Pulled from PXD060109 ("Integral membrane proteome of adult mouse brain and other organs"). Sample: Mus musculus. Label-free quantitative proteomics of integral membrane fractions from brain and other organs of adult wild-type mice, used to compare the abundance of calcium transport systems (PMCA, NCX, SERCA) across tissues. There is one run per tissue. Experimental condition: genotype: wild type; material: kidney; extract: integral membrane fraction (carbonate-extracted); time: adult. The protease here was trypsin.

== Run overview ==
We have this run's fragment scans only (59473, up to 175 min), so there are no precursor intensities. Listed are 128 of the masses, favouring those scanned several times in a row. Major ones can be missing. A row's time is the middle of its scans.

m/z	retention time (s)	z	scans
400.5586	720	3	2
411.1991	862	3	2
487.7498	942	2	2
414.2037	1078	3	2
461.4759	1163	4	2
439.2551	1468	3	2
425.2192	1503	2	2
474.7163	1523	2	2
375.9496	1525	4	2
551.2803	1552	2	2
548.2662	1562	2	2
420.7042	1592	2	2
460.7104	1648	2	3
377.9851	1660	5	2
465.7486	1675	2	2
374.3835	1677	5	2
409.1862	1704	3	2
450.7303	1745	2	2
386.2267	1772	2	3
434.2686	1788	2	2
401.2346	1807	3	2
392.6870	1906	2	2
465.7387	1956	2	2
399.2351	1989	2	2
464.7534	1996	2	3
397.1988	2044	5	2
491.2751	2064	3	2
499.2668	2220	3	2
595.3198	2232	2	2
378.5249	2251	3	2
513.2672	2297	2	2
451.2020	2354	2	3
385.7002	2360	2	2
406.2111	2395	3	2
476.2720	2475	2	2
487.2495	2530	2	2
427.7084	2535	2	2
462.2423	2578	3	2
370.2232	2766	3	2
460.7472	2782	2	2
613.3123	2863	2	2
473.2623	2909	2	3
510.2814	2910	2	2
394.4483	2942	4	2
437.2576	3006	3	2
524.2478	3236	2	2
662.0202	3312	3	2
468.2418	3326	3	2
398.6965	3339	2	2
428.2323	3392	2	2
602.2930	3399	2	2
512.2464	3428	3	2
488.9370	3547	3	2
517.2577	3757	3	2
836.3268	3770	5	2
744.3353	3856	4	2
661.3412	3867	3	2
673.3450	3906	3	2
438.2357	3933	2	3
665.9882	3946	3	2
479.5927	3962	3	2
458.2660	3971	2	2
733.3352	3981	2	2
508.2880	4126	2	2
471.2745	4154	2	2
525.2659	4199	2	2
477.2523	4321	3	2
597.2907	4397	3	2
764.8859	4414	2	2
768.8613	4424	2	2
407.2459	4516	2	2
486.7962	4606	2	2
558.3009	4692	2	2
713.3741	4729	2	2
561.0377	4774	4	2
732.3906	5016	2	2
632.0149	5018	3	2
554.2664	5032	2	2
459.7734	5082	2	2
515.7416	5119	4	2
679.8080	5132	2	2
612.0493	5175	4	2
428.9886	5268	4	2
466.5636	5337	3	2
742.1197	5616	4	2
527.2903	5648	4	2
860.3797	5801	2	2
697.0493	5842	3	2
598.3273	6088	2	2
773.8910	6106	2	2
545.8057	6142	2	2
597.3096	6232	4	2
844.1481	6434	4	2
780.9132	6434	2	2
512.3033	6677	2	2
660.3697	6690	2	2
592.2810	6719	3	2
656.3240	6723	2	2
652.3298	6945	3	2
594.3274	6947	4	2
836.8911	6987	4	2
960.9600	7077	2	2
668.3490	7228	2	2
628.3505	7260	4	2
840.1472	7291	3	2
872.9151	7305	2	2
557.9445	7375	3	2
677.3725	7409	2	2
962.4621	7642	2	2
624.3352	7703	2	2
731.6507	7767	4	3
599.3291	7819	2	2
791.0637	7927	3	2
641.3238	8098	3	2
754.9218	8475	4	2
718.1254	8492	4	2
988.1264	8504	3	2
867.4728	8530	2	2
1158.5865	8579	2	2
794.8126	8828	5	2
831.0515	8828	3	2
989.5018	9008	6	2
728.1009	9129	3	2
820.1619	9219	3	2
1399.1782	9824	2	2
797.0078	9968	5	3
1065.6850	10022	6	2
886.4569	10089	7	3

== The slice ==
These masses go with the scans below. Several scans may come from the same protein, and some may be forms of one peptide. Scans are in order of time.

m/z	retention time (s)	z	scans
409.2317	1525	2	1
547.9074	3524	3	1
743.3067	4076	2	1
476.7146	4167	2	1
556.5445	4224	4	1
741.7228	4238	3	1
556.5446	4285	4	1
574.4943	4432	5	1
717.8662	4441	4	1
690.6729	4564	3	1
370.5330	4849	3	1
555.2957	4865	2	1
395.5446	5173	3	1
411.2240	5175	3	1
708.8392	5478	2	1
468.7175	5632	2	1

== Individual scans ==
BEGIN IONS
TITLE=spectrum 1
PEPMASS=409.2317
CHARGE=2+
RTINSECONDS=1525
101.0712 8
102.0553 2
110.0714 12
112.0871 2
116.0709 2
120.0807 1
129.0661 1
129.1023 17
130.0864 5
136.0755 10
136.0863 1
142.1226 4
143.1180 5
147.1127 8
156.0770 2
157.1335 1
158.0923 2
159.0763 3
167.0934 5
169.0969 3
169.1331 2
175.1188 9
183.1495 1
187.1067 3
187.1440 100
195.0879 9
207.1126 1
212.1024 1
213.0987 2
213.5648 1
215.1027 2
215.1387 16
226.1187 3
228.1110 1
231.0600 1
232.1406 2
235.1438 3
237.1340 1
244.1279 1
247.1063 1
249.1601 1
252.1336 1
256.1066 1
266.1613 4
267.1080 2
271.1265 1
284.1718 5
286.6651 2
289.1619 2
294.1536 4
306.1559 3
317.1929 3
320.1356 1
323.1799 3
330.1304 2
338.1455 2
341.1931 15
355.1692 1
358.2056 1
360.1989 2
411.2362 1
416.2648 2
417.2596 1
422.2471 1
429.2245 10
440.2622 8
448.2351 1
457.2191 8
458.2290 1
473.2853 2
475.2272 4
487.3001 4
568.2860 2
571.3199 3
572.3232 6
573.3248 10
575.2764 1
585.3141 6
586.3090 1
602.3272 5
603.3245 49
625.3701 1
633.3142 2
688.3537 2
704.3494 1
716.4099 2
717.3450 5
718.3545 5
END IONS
Assigned peaks:
147.11	y1 +K
284.17	y2 +H
341.19	y3 +G
440.26	y4 +V
603.32	y5 +Y
716.41	y6 +I
215.14	b2 +TI
129.10	y1-H2O
130.09	y1-NH3
266.16	y2-H2O
323.18	y3-H2O
187.14	a2
167.09	internal-GH-CO
195.09	internal-GH
294.15	internal-VGH
457.22	internal-YVGH
110.07	imm. H
136.08	imm. Y
First choice: TIYVGHK (0.99)
Further peaks fit a co-eluting peptide: VDDAVAAR [z=2] - y1 175.12, b2 215.10, y3 317.19, b3 330.13, y4 416.26, y5 487.30, y6 602.33

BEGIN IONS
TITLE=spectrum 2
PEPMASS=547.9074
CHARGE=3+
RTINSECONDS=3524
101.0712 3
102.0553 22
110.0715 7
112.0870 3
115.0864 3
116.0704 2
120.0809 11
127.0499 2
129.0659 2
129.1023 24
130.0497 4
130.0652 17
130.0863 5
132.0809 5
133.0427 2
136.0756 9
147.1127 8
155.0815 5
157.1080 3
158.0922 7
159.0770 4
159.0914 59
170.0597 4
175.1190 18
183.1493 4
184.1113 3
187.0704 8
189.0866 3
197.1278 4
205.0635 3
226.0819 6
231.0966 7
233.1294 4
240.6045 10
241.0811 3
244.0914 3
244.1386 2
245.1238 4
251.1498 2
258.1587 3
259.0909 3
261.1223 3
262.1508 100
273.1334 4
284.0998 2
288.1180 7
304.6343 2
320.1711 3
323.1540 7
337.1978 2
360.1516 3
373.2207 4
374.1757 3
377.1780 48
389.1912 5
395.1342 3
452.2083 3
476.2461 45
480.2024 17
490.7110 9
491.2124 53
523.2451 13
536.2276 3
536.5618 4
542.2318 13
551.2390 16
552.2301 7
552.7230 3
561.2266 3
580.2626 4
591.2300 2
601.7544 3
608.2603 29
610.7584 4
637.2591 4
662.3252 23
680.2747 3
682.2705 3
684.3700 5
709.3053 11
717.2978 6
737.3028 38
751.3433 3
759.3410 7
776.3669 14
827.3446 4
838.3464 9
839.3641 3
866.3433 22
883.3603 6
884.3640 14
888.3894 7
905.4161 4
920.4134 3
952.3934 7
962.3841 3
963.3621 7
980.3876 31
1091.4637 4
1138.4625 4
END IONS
Assigned peaks:
175.12	y1 +R
262.15	y2 +S
377.18	y3 +D
476.25	y4 +V
662.33	y5 +W
776.37	y6 +N
905.42	y7 +E
320.17	b2 +RY
480.20	b3 +C(+57.02)
240.60	b3^2+
551.24	b4 +A
608.26	b5 +G
304.63	b5^2+
737.30	b6 +E
866.34	b7 +E
980.39	b8 +N
157.11	y1-H2O
158.09	y1-NH3
244.14	y2-H2O
245.12	y2-NH3
360.15	y3-NH3
323.15	y5-NH3^2+
759.34	y6-NH3
888.39	y7-NH3
591.23	b5-NH3
962.38	b8-H2O
963.36	b8-NH3
682.27	b11-NH3^2+
452.21	a3
523.25	a4
580.26	a5
709.31	a6
838.35	a7
952.39	a8
542.23	prec-NH3^3+
101.07	internal-AG-CO
129.07	internal-AG
159.08	internal-GE-CO
187.07	internal-GE
226.08	internal-EN-H2O
231.10	internal-EE-CO
241.08	internal-EE-H2O
244.09	internal-EN
259.09	internal-EE
102.06	imm. E
112.09	imm. R-NH3
133.04	imm. C(cam)
136.08	imm. Y
159.09	imm. W
First choice: RYC(+57.02)AGEENWVDSR (0.99)

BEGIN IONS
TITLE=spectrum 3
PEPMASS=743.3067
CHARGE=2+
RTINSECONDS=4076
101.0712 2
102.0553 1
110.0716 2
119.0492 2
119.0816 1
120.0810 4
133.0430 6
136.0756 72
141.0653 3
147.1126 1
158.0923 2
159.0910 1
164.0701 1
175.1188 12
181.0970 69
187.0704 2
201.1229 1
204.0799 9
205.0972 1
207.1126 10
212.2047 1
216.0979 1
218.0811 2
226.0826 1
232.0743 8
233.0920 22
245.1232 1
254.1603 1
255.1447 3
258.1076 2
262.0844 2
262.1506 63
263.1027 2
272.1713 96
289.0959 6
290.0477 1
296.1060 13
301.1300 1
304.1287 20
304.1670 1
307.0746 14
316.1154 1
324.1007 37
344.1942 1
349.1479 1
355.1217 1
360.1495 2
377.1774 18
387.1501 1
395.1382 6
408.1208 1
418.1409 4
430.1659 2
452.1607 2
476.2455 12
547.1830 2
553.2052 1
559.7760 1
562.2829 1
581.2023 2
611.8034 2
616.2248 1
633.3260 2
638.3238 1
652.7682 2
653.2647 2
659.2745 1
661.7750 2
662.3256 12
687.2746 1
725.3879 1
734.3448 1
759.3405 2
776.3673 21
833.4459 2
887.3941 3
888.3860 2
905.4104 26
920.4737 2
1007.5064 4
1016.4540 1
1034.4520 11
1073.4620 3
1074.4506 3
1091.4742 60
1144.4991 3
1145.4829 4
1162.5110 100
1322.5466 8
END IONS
Relative to scan 2, this peptide measures about 156.10 Da lighter. Shared peaks include scan 2's y1, y2, y3, y4, y5, y6 and y7. Shifted by that mass: scan 2's b3 to 324.10 (b2 here), b4 to 395.14 (b3 here), b5 to 452.16 (b4 here), b6 to 581.20 (b5 here).
Assigned peaks:
175.12	y1 +R
262.15	y2 +S
377.18	y3 +D
476.25	y4 +V
662.33	y5 +W
776.37	y6 +N
905.41	y7 +E
1034.45	y8 +E
1091.47	y9 +G
1162.51	y10 +A
1322.55	y11 +C(+57.02)
661.78	y11^2+
324.10	b2 +YC(+57.02)
395.14	b3 +A
452.16	b4 +G
581.20	b5 +E
158.09	y1-NH3
245.12	y2-NH3
360.15	y3-NH3
759.34	y6-NH3
887.39	y7-H2O
888.39	y7-NH3
1073.46	y9-H2O
1074.45	y9-NH3
1144.50	y10-H2O
1145.48	y10-NH3
652.77	y11-H2O^2+
653.26	y11-NH3^2+
296.11	a2
553.21	a5
187.07	internal-GE
204.08	internal-C(+57.02)A-CO
232.07	internal-C(+57.02)A
258.11	internal-AGE
289.10	internal-C(+57.02)AG
301.13	internal-NW
316.12	internal-GEE
387.15	internal-AGEE
418.14	internal-C(+57.02)AGE
102.06	imm. E
133.04	imm. C(cam)
136.08	imm. Y
159.09	imm. W
First choice: YC(+57.02)AGEENWVDSR (0.99)

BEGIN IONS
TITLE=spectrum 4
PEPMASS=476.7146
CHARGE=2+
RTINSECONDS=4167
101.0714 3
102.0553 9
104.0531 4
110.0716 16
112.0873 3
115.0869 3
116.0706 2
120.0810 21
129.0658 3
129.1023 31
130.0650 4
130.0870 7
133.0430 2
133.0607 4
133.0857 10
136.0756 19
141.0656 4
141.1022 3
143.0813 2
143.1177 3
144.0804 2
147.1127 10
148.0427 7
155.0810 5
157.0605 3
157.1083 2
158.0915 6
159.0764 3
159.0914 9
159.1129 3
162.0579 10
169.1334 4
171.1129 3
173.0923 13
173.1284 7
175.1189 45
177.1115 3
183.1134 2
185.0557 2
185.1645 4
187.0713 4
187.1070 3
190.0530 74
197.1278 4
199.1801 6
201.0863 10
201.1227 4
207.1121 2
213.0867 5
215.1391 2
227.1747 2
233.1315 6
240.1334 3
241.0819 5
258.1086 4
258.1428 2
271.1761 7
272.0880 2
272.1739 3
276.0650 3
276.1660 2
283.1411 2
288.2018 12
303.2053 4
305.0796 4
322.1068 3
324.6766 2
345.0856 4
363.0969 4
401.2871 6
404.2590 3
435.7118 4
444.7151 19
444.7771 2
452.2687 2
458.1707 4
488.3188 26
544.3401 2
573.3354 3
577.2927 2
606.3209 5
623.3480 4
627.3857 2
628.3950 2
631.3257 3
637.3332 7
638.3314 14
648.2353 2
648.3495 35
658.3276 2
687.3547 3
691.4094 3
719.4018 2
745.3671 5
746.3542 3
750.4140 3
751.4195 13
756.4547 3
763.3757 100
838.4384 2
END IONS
Assigned peaks:
175.12	y1 +R
288.20	y2 +L
401.29	y3 +L
488.32	y4 +S
648.35	y5 +C(+57.02)
324.68	y5^2+
763.38	y6 +D
190.05	b1 +(+42.01)-M(+15.99)
305.08	b2 +D
157.11	y1-H2O
158.09	y1-NH3
271.18	y2-NH3
631.33	y5-NH3
745.37	y6-H2O
746.35	y6-NH3
241.08	b2-CH4SO
162.06	a1
444.72	prec-CH4SO^2+
173.13	internal-SL-CO
183.11	internal-SL-H2O
199.18	internal-LL-CO
201.12	internal-SL
227.17	internal-LL
276.07	internal-DC(+57.02)
345.09	internal-DC(+57.02)S-H2O
363.10	internal-DC(+57.02)S
104.05	imm. M
112.09	imm. R-NH3
133.04	imm. C(cam)
First choice: (+42.01)-M(+15.99)DC(+57.02)SLLR (0.99)

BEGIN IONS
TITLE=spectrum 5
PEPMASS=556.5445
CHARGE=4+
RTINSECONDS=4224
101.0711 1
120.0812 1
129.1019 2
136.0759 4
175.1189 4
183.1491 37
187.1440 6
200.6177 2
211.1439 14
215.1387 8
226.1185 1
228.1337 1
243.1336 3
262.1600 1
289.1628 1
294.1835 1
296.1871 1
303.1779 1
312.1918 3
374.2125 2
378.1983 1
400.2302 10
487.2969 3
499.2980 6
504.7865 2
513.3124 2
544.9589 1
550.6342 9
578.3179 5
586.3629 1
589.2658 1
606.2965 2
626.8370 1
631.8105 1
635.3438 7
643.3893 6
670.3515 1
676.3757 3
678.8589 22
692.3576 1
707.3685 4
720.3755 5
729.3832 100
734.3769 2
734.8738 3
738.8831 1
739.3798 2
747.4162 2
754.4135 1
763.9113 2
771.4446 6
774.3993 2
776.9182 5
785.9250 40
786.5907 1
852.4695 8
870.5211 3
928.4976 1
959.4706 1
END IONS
Assigned peaks:
175.12	y1 +R
303.18	y2 +Q
400.23	y3 +P
200.62	y3^2+
513.31	y4 +I
676.38	y5 +Y
747.42	y6 +A
374.21	y6^2+
776.92	y14^2+
670.35	y18^3+
215.14	b2 +TI
378.20	b3 +Y
928.50	b8
738.88	b14^2+
774.40	b15^2+ +A
187.14	a2
101.07	imm. Q
136.08	imm. Y
739.38	b14^2+ isotope
First choice: TIYVGHKEPPPGAEAYIPQR (0.99)
Further peaks fit a co-eluting peptide: EIVQGVLAQR [z=2] - b2 243.13, y4 487.30, y6 643.39, y7 771.44, y8 870.52

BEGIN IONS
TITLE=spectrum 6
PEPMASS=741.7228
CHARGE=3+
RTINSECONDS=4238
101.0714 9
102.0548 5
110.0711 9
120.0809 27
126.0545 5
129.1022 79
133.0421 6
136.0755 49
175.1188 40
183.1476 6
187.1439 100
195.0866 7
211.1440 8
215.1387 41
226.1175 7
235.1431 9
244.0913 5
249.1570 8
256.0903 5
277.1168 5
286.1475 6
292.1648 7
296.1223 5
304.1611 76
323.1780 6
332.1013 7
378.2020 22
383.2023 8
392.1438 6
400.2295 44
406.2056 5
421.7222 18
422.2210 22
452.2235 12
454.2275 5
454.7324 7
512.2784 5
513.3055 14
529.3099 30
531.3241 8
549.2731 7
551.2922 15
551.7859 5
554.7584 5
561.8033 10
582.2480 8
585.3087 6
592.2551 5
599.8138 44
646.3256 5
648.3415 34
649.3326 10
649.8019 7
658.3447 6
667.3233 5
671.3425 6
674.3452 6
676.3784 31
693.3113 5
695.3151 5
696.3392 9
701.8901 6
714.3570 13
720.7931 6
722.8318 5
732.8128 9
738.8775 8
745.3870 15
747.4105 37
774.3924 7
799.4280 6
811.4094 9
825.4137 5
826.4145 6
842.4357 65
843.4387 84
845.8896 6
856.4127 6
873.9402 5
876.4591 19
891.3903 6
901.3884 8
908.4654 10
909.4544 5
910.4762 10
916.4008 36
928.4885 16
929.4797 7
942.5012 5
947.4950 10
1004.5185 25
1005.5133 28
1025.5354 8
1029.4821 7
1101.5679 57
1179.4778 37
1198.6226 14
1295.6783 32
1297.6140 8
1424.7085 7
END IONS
The same neutral mass as scan 5, at another charge and at about the same time. Recurring here: that scan's b8, b14^2+, b15^2+, y1, y3, y4, y5 and y6.
Assigned peaks:
175.12	y1 +R
400.23	y3 +PQ
513.31	y4 +I
676.38	y5 +Y
747.41	y6 +A
876.46	y7 +E
947.50	y8 +A
1004.52	y9 +G
1101.57	y10 +P
551.29	y10^2+
1198.62	y11 +P
599.81	y11^2+
1295.68	y12 +P
648.34	y12^2+
1424.71	y13 +E
873.94	y16^2+ +GHK
215.14	b2 +TI
378.20	b3 +Y
671.34	b6 +VGH
928.49	b8 +KE
1025.54	b9 +P
561.80	b10^2+ +P
674.35	b13^2+ +PGA
738.88	b14^2+ +E
774.39	b15^2+ +A
286.15	y2-NH3
383.20	y3-NH3
929.48	y8-H2O
910.48	b8-H2O
187.14	a2
183.15	internal-IP-CO
195.09	internal-GH
211.14	internal-IP
226.12	internal-PQ
292.16	internal-PPP
452.22	internal-GHKE
101.07	imm. Q
102.05	imm. E
110.07	imm. H
136.08	imm. Y
1005.51	y9 isotope
First choice: TIYVGHKEPPPGAEAYIPQR (0.99)

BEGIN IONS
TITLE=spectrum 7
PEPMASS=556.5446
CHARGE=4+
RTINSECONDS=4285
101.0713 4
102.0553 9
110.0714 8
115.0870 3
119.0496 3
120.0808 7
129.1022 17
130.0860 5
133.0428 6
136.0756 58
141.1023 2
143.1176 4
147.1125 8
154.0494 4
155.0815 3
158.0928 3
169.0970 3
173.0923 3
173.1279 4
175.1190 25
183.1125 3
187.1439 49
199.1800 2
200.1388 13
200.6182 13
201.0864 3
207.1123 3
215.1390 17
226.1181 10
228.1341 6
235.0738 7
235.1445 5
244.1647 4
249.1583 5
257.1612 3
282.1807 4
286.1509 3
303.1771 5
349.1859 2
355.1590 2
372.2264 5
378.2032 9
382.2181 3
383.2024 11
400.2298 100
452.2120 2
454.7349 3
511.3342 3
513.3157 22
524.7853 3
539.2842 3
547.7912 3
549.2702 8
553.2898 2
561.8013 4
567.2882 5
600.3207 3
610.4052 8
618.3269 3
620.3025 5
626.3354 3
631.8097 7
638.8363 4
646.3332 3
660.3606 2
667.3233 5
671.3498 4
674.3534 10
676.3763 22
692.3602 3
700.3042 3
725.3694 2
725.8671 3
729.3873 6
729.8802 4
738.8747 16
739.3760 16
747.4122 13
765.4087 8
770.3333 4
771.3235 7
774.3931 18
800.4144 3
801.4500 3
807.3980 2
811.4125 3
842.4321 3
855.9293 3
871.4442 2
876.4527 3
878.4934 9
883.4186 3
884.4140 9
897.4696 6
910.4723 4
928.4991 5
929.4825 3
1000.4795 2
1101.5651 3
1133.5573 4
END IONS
Same precursor as scan 5. Recurring here: scan 5's b15^2+, y1, y2, y3, y3^2+, y4, y5 and y6.
Assigned peaks:
175.12	y1 +R
303.18	y2 +Q
400.23	y3 +P
200.62	y3^2+
513.32	y4 +I
257.16	y4^2+
676.38	y5 +Y
747.41	y6 +A
876.45	y7 +E
1101.57	y10 +PGA
215.14	b2 +TI
378.20	b3 +Y
671.35	b6 +VGH
928.50	b8 +KE
561.80	b10^2+ +PP
638.84	b12^2+ +PG
674.35	b13^2+ +A
738.87	b14^2+ +E
774.39	b15^2+ +A
855.93	b16^2+ +Y
158.09	y1-NH3
286.15	y2-NH3
382.22	y3-H2O
383.20	y3-NH3
929.48	y8-H2O
910.47	b8-H2O
553.29	b10-NH3^2+
729.88	b14-H2O^2+
187.14	a2
155.08	internal-PG
173.09	internal-AE-CO
201.09	internal-AE
226.12	internal-PQ
349.19	internal-PPPG
355.16	internal-PGAE
452.21	internal-PPGAE
101.07	imm. Q
102.06	imm. E
110.07	imm. H
136.08	imm. Y
739.38	b14^2+ isotope
First choice: TIYVGHKEPPPGAEAYIPQR (0.99)

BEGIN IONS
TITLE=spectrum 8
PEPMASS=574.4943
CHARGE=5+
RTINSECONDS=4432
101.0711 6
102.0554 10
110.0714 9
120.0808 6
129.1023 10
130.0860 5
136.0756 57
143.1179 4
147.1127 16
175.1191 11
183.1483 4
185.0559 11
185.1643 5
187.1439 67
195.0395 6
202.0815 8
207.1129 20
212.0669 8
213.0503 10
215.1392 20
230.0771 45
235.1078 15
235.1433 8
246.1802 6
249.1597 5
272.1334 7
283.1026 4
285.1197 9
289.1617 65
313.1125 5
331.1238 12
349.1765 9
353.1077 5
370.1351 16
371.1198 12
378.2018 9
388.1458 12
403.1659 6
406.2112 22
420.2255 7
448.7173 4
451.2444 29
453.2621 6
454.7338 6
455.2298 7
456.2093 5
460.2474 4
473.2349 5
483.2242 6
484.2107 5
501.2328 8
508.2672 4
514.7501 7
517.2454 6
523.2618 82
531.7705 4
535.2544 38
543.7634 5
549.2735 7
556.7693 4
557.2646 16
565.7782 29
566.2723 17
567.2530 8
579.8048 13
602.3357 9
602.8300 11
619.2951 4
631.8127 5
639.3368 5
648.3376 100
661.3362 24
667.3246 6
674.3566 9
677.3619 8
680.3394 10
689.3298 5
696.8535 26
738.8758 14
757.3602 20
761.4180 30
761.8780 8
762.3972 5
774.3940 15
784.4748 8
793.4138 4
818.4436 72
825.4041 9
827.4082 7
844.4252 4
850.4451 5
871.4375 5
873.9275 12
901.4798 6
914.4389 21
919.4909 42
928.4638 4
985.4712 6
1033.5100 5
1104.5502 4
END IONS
Compared with scan 7, this peptide measures about 645.29 Da heavier. Recurring here: that scan's b2, b3, b13^2+, b14^2+, b15^2+ and y1. Moved by the same mass, divided by the ion's charge: scan 7's y3^2+ to 523.26 (y8^2+ here), y4^2+ to 579.80 (y9^2+ here).
Assigned peaks:
175.12	y1 +R
289.16	y2 +N
523.26	y8^2+
349.18	y8^3+
579.80	y9^2+ +I
661.34	y10^2+ +Y
696.85	y11^2+ +A
825.40	y14^2+ +GAE
873.93	y15^2+ +P
215.14	b2 +TI
378.20	b3 +Y
674.36	b13^2+
738.88	b14^2+ +E
774.39	b15^2+ +A
272.13	y2-NH3
484.21	y4-NH3
514.75	y8-NH3^2+
187.14	a2
420.23	internal-PPPGA
757.36	internal-PQRYPD
101.07	imm. Q
102.06	imm. E
110.07	imm. H
136.08	imm. Y
First choice: TIYVGHKEPPPGAEAYIPQRYPDNR (0.99)
Further peaks fit a co-eluting peptide: DNTGILEC(+57.02)VK [z=2] - y1 147.11, b2 230.08, y2 246.18, b3 331.12, b4 388.15, y3 406.21, b5 501.23, y4 535.25, y5 648.34, y6 761.42, y7 818.44, y8 919.49

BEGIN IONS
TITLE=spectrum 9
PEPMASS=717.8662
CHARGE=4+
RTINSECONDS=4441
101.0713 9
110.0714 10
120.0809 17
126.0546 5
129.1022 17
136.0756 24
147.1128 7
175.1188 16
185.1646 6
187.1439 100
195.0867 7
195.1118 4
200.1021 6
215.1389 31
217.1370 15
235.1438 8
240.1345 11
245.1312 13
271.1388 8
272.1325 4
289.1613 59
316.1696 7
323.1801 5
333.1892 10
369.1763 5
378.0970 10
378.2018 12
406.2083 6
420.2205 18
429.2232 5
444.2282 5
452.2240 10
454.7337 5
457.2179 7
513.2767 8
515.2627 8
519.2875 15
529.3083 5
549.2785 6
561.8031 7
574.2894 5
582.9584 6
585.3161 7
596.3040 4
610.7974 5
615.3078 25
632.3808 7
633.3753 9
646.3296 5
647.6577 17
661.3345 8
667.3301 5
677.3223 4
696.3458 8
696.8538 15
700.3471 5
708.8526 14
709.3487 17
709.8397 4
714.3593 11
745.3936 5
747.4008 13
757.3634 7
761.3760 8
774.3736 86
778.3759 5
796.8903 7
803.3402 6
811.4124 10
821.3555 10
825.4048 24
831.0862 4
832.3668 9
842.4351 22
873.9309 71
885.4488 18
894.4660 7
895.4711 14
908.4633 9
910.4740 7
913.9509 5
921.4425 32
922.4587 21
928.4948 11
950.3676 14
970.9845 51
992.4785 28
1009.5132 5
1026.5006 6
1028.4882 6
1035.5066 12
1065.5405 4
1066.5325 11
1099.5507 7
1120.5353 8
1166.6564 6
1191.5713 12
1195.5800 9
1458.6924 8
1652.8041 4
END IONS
The same neutral mass as scan 8, at another charge and at about the same time. Shared peaks include scan 8's b2, b3, y1, y2, y10^2+, y11^2+, y14^2+ and y15^2+.
Assigned peaks:
175.12	y1 +R
289.16	y2 +N
661.33	y10^2+
696.85	y11^2+ +A
761.38	y12^2+ +E
796.89	y13^2+ +A
825.40	y14^2+ +G
873.93	y15^2+ +P
582.96	y15^3+
922.46	y16^2+ +P
615.31	y16^3+
970.98	y17^2+ +P
647.66	y17^3+
1035.51	y18^2+ +E
1099.55	y19^2+ +K
831.09	y22^3+ +VGH
885.45	y23^3+ +Y
215.14	b2 +TI
378.20	b3 +Y
928.49	b8
513.28	b9^2+ +P
561.80	b10^2+ +P
272.13	y2-NH3
1028.49	y8-NH3
913.95	y16-NH3^2+
1026.50	y18-H2O^2+
910.47	b8-H2O
187.14	a2
195.09	internal-GH
195.11	internal-PP
323.18	internal-GHK
420.22	internal-PPPGA
452.22	internal-GHKE
457.22	internal-YVGH
757.36	internal-PQRYPD
101.07	imm. Q
110.07	imm. H
136.08	imm. Y
First choice: TIYVGHKEPPPGAEAYIPQRYPDNR (0.99)

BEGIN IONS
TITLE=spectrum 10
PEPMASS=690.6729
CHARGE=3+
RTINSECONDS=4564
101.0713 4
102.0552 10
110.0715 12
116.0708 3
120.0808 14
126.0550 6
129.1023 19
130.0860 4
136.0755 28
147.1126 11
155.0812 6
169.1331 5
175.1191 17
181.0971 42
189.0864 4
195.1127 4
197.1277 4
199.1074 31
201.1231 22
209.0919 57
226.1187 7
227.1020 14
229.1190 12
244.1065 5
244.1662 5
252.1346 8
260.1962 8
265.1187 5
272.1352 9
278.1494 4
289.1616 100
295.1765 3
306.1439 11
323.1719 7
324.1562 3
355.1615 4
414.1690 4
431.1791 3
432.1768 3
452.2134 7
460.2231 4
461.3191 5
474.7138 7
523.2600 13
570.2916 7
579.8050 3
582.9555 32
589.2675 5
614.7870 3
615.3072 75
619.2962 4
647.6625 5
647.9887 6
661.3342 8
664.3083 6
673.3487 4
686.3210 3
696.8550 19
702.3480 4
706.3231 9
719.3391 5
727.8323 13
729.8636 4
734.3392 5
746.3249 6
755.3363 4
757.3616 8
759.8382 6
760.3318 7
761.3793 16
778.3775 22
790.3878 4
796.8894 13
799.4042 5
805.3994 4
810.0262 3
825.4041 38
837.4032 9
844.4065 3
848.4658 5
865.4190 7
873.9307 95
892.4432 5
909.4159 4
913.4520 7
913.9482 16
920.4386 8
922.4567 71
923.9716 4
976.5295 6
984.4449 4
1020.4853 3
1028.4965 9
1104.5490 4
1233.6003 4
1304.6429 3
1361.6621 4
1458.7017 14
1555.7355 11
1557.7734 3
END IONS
Relative to scan 8, the neutral mass is about 798.44 Da lighter. Recurring here: that scan's y1, y2, y8^2+, y9^2+, y10^2+, y11^2+, y14^2+ and y15^2+.
Assigned peaks:
175.12	y1 +R
289.16	y2 +N
664.31	y5 +YPD
523.26	y8^2+ +PQR
579.81	y9^2+ +I
661.33	y10^2+ +Y
696.86	y11^2+ +A
761.38	y12^2+ +E
796.89	y13^2+ +A
825.40	y14^2+ +G
873.93	y15^2+ +P
582.96	y15^3+
922.46	y16^2+ +P
615.31	y16^3+
647.66	y17^3+ +P
227.10	b2 +EP
324.16	b3 +P
272.14	y2-NH3
1028.50	y8-NH3
1304.64	y10-NH3
865.42	y15-NH3^2+
913.45	y16-H2O^2+
913.95	y16-NH3^2+
209.09	b2-H2O
306.14	b3-H2O
460.22	b5-H2O
102.06	a1
199.11	a2
155.08	internal-PG
195.11	internal-PP
226.12	internal-PQ
252.13	internal-PPG
323.17	internal-PPGA
355.16	internal-PGAE
452.21	internal-PPGAE
757.36	internal-PQRYPD
101.07	imm. Q
136.08	imm. Y
First choice: EPPPGAEAYIPQRYPDNR (0.99)

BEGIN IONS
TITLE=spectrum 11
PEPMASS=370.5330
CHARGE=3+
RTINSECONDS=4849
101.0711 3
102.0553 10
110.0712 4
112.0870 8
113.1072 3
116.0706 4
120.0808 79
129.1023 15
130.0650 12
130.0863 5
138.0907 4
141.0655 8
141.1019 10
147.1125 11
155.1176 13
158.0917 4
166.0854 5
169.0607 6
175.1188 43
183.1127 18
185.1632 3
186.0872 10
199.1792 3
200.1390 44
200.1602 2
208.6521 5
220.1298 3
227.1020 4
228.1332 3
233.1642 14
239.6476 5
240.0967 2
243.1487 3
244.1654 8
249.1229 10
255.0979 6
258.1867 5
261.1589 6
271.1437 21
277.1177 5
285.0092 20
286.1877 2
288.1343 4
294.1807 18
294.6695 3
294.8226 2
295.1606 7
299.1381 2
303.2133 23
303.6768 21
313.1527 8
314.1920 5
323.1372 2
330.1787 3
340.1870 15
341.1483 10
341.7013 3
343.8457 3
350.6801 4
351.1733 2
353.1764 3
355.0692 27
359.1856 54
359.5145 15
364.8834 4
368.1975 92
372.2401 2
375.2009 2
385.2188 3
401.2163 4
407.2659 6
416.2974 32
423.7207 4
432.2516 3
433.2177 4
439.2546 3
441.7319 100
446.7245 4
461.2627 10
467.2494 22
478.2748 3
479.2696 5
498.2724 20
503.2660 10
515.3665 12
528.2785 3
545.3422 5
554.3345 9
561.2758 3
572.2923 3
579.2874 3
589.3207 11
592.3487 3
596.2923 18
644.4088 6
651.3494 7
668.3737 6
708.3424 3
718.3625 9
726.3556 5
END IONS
Assigned peaks:
175.12	y1 +R
239.65	y3^2+ +FR
303.68	y4^2+ +Q
368.20	y5^2+ +E
441.73	y6^2+ +F
294.82	y6^3+
498.27	y7^2+ +L
228.13	b2 +NL
375.20	b3 +F
158.09	y1-NH3
314.19	y2-NH3
461.26	y3-NH3
589.32	y4-NH3
295.16	y4-NH3^2+
718.36	y5-NH3
433.22	y6-NH3^2+
200.14	a2
233.16	internal-LF-CO
249.12	internal-FE-CO
261.16	internal-LF
277.12	internal-FE
561.28	internal-EQFR
101.07	imm. Q
102.06	imm. E
112.09	imm. R-NH3
120.08	imm. F
First choice: NLFEQFRR (0.99)

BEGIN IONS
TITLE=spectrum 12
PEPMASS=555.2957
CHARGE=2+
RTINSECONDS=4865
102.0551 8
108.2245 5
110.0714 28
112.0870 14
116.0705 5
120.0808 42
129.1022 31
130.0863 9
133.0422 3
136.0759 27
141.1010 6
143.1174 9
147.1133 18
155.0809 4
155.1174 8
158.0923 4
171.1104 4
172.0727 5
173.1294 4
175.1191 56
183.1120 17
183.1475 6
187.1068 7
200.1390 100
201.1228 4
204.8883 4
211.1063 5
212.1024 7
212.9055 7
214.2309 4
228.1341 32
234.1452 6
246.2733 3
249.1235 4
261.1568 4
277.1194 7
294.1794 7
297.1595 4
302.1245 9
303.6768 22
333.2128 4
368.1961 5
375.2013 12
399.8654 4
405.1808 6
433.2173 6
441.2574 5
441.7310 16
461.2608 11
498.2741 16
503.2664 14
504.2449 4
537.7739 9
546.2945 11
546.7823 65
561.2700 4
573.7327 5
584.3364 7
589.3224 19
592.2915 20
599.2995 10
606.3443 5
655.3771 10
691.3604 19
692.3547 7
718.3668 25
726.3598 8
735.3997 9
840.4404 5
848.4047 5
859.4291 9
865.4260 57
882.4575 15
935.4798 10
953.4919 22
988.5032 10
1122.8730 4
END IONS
Same neutral mass as scan 11, in a different charge state and at about the same time. Recurring here: scan 11's b2, b3, y1, y4^2+, y5^2+, y6^2+ and y7^2+.
Assigned peaks:
175.12	y1 +R
606.34	y4 +QFR
303.68	y4^2+
735.40	y5 +E
368.20	y5^2+
882.46	y6 +F
441.73	y6^2+
498.27	y7^2+ +L
228.13	b2 +NL
375.20	b3 +F
504.24	b4 +E
935.48	b7 +QFR
158.09	y1-NH3
461.26	y3-NH3
589.32	y4-NH3
718.37	y5-NH3
865.43	y6-NH3
433.22	y6-NH3^2+
211.11	b2-NH3
200.14	a2
546.29	prec-H2O^2+
546.78	prec-NH3^2+
249.12	internal-FE-CO
277.12	internal-FE
102.06	imm. E
112.09	imm. R-NH3
120.08	imm. F
First choice: NLFEQFRR (0.95)

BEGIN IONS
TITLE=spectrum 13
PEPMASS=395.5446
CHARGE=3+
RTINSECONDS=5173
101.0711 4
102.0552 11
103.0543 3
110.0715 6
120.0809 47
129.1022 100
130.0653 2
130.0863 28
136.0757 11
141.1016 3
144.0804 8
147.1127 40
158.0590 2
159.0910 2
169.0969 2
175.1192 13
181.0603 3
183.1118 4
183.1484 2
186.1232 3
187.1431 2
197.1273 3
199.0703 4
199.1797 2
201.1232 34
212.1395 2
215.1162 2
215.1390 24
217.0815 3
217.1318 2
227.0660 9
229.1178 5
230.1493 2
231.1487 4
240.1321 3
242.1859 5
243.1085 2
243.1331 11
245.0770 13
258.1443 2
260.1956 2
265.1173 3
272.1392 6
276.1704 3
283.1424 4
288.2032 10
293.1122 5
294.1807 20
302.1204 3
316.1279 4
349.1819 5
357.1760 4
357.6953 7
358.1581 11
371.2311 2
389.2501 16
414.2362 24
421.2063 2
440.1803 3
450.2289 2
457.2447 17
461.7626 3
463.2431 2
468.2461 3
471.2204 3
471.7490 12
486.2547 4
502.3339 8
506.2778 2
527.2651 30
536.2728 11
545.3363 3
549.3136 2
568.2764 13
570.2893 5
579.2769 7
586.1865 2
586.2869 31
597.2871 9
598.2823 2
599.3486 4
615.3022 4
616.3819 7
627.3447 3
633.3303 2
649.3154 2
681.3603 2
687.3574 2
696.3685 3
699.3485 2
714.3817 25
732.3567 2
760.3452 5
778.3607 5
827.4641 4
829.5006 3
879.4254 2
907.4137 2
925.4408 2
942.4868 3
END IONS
Assigned peaks:
147.11	y1 +K
294.18	y2 +F
457.24	y3 +Y
586.29	y4 +E
714.38	y5 +K
357.70	y5^2+
827.46	y6 +L
414.24	y6^2+
942.49	y7 +D
471.75	y7^2+
536.27	y8^2+ +E
243.13	b2 +LE
358.16	b3 +D
129.10	y1-H2O
130.09	y1-NH3
276.17	y2-H2O
568.28	y4-H2O
696.37	y5-H2O
349.18	y5-NH3^2+
527.27	y8-H2O^2+
215.14	a2
201.12	internal-DL-CO
217.08	internal-ED-CO
227.07	internal-ED-H2O
229.12	internal-DL
230.15	internal-KE-CO
240.13	internal-KE-H2O
242.19	internal-LK
245.08	internal-ED
258.14	internal-KE
265.12	internal-EY-CO
293.11	internal-EY
371.23	internal-LKE
421.21	internal-KEY
440.18	internal-EYF
486.25	internal-EDLK
102.06	imm. E
120.08	imm. F
136.08	imm. Y
First choice: LEDLKEYFK (0.99)

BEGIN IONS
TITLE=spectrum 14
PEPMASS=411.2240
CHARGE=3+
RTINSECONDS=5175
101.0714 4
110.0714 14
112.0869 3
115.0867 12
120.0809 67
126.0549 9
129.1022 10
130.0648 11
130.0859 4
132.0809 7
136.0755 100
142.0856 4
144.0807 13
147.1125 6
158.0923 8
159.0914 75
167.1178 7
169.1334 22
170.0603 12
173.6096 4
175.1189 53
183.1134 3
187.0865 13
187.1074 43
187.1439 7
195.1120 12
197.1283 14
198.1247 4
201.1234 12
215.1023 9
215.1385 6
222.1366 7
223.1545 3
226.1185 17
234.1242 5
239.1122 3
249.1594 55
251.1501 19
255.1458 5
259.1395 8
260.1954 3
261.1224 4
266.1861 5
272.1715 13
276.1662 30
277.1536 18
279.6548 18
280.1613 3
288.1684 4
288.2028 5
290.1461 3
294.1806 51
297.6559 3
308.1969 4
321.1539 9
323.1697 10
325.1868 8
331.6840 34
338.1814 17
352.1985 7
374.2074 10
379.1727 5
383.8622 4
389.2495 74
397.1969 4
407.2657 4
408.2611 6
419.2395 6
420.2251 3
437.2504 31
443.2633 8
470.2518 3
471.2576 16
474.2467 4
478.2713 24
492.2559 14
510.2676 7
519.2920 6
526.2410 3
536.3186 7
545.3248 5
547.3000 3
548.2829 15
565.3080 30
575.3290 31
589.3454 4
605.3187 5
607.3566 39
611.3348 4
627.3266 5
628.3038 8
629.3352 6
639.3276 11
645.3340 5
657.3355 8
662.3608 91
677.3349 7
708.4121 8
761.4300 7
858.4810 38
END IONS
Assigned peaks:
175.12	y1 +R
276.17	y2 +T
389.25	y3 +L
575.33	y4 +W
288.17	y4^2+
251.15	b2 +LH
352.20	b3 +T
510.27	b5 +GT
657.34	b6 +F
158.09	y1-NH3
259.14	y2-NH3
279.65	y4-NH3^2+
492.26	b5-H2O
639.33	b6-H2O
223.15	a2
548.28	internal-TFWL
110.07	imm. H
112.09	imm. R-NH3
120.08	imm. F
159.09	imm. W
First choice: LHTGTFWLTR (0.99)
Further peaks fit a co-eluting peptide: LYPPVPQVYR [z=3] - b2 277.15, y2 338.18, b3 374.21, y3 437.25, b4 471.26, y4 565.31, y5 662.36, y6 761.43, y7 858.48

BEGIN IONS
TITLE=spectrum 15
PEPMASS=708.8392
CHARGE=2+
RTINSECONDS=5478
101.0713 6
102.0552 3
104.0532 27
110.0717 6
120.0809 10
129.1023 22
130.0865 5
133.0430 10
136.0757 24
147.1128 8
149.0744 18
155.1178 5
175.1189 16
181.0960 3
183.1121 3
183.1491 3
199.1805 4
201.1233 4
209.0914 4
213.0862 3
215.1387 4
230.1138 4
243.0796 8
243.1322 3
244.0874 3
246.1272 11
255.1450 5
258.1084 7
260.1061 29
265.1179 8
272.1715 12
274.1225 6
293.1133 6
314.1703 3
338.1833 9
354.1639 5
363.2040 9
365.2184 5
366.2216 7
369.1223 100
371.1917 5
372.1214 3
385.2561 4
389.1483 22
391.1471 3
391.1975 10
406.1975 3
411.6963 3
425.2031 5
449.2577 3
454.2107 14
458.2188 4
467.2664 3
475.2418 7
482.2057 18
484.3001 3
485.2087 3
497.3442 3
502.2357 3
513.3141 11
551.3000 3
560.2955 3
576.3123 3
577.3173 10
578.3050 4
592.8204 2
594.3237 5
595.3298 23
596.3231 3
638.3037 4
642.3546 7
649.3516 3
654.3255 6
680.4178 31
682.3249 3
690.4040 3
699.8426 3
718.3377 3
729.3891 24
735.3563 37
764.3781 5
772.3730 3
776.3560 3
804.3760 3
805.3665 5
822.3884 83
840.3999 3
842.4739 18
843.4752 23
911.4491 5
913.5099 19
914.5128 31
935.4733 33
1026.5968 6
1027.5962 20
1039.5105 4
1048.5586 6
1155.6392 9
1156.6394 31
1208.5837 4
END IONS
Assigned peaks:
175.12	y1 +R
338.18	y2 +Y
475.24	y3 +H
638.30	y4 +Y
735.36	y5 +P
822.39	y6 +S
411.70	y6^2+
935.47	y7 +I
1048.56	y8 +L
1208.58	y9 +C(+57.02)
209.09	b2 +(-17.03)-QP
369.12	b3 +C(+57.02)
482.21	b4 +L
682.32	b6 +IS
458.22	y3-NH3
718.34	y5-NH3
804.38	y6-H2O
805.37	y6-NH3
181.10	a2
454.21	a4
654.33	a6
101.07	imm. Q
110.07	imm. H
133.04	imm. C(cam)
136.08	imm. Y
First choice: (-17.03)-QPC(+57.02)LISPYHYR (0.99)

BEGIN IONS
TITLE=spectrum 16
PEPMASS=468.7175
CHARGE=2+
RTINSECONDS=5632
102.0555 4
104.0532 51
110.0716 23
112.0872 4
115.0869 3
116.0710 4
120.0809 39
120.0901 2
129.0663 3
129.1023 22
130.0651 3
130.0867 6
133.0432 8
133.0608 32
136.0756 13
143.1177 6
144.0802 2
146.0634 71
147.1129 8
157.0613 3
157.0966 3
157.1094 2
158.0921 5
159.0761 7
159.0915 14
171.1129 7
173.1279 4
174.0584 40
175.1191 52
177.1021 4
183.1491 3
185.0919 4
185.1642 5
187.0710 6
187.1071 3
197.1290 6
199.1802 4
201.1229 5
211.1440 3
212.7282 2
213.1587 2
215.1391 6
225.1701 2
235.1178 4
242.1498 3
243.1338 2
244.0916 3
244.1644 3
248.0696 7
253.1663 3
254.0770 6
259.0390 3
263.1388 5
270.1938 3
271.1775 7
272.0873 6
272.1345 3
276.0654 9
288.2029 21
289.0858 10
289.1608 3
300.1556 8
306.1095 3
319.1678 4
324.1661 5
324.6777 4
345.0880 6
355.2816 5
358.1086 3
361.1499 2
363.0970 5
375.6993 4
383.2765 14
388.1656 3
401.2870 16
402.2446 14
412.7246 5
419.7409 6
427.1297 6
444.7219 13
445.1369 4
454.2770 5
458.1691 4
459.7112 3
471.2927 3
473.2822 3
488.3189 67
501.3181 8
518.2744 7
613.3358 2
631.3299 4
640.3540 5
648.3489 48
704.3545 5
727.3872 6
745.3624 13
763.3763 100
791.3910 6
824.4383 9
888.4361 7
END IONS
Relative to scan 4, this peptide measures about 15.99 Da lighter. Shared peaks include that scan's y1, y2, y3, y4, y5, y5^2+ and y6. Shifted by that mass: that scan's b1 to 174.06, b2 to 289.09.
Assigned peaks:
175.12	y1 +R
288.20	y2 +L
401.29	y3 +L
488.32	y4 +S
648.35	y5 +C(+57.02)
324.68	y5^2+
763.38	y6 +D
174.06	b1 +(+42.01)-M
289.09	b2 +D
157.11	y1-H2O
158.09	y1-NH3
270.19	y2-H2O
271.18	y2-NH3
383.28	y3-H2O
471.29	y4-NH3
745.36	y6-H2O
146.06	a1
459.71	prec-H2O^2+
173.13	internal-SL-CO
201.12	internal-SL
248.07	internal-C(+57.02)S
276.07	internal-DC(+57.02)
345.09	internal-DC(+57.02)S-H2O
363.10	internal-DC(+57.02)S
104.05	imm. M
112.09	imm. R-NH3
133.04	imm. C(cam)
First choice: (+42.01)-MDC(+57.02)SLLR (0.99)

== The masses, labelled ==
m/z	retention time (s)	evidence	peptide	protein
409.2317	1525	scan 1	TIYVGHK	Atp11a
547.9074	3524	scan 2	RYC(+57.02)AGEENWVDSR	Atp11a
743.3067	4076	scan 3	YC(+57.02)AGEENWVDSR	Atp11a
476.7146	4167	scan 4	(+42.01)-M(+15.99)DC(+57.02)SLLR	Atp11a
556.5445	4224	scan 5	TIYVGHKEPPPGAEAYIPQR	Atp11a
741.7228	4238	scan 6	TIYVGHKEPPPGAEAYIPQR	Atp11a
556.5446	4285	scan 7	TIYVGHKEPPPGAEAYIPQR	Atp11a
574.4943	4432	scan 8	TIYVGHKEPPPGAEAYIPQRYPDNR	Atp11a
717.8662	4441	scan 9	TIYVGHKEPPPGAEAYIPQRYPDNR	Atp11a
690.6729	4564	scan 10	EPPPGAEAYIPQRYPDNR	Atp11a
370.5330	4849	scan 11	NLFEQFRR	Atp11a (or a close relative)
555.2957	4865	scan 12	NLFEQFRR	Atp11a (or a close relative)
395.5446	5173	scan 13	LEDLKEYFK	Lmf1
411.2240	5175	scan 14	LHTGTFWLTR	Lmf1
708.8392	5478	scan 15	(-17.03)-QPC(+57.02)LISPYHYR	Lmf1
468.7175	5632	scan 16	(+42.01)-MDC(+57.02)SLLR	Atp11a

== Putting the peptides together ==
- Scans 1, 2, 3, 4, 5, 6, 7, 8, 9, 10, 11, 12 and 16: 8 peptides of Phospholipid-transporting ATPase IH (Atp11a, P98197). These scans cover residues 1-7, 12-49 and 64-71 of its 1187 residues. 1 of the peptides could also come from a close relative.
- Scans 13, 14 and 15: 3 peptides of Lipase maturation factor 1 (Lmf1, Q3U3R4). These scans cover residues 44-53, 453-463 and 551-559 of its 574 residues.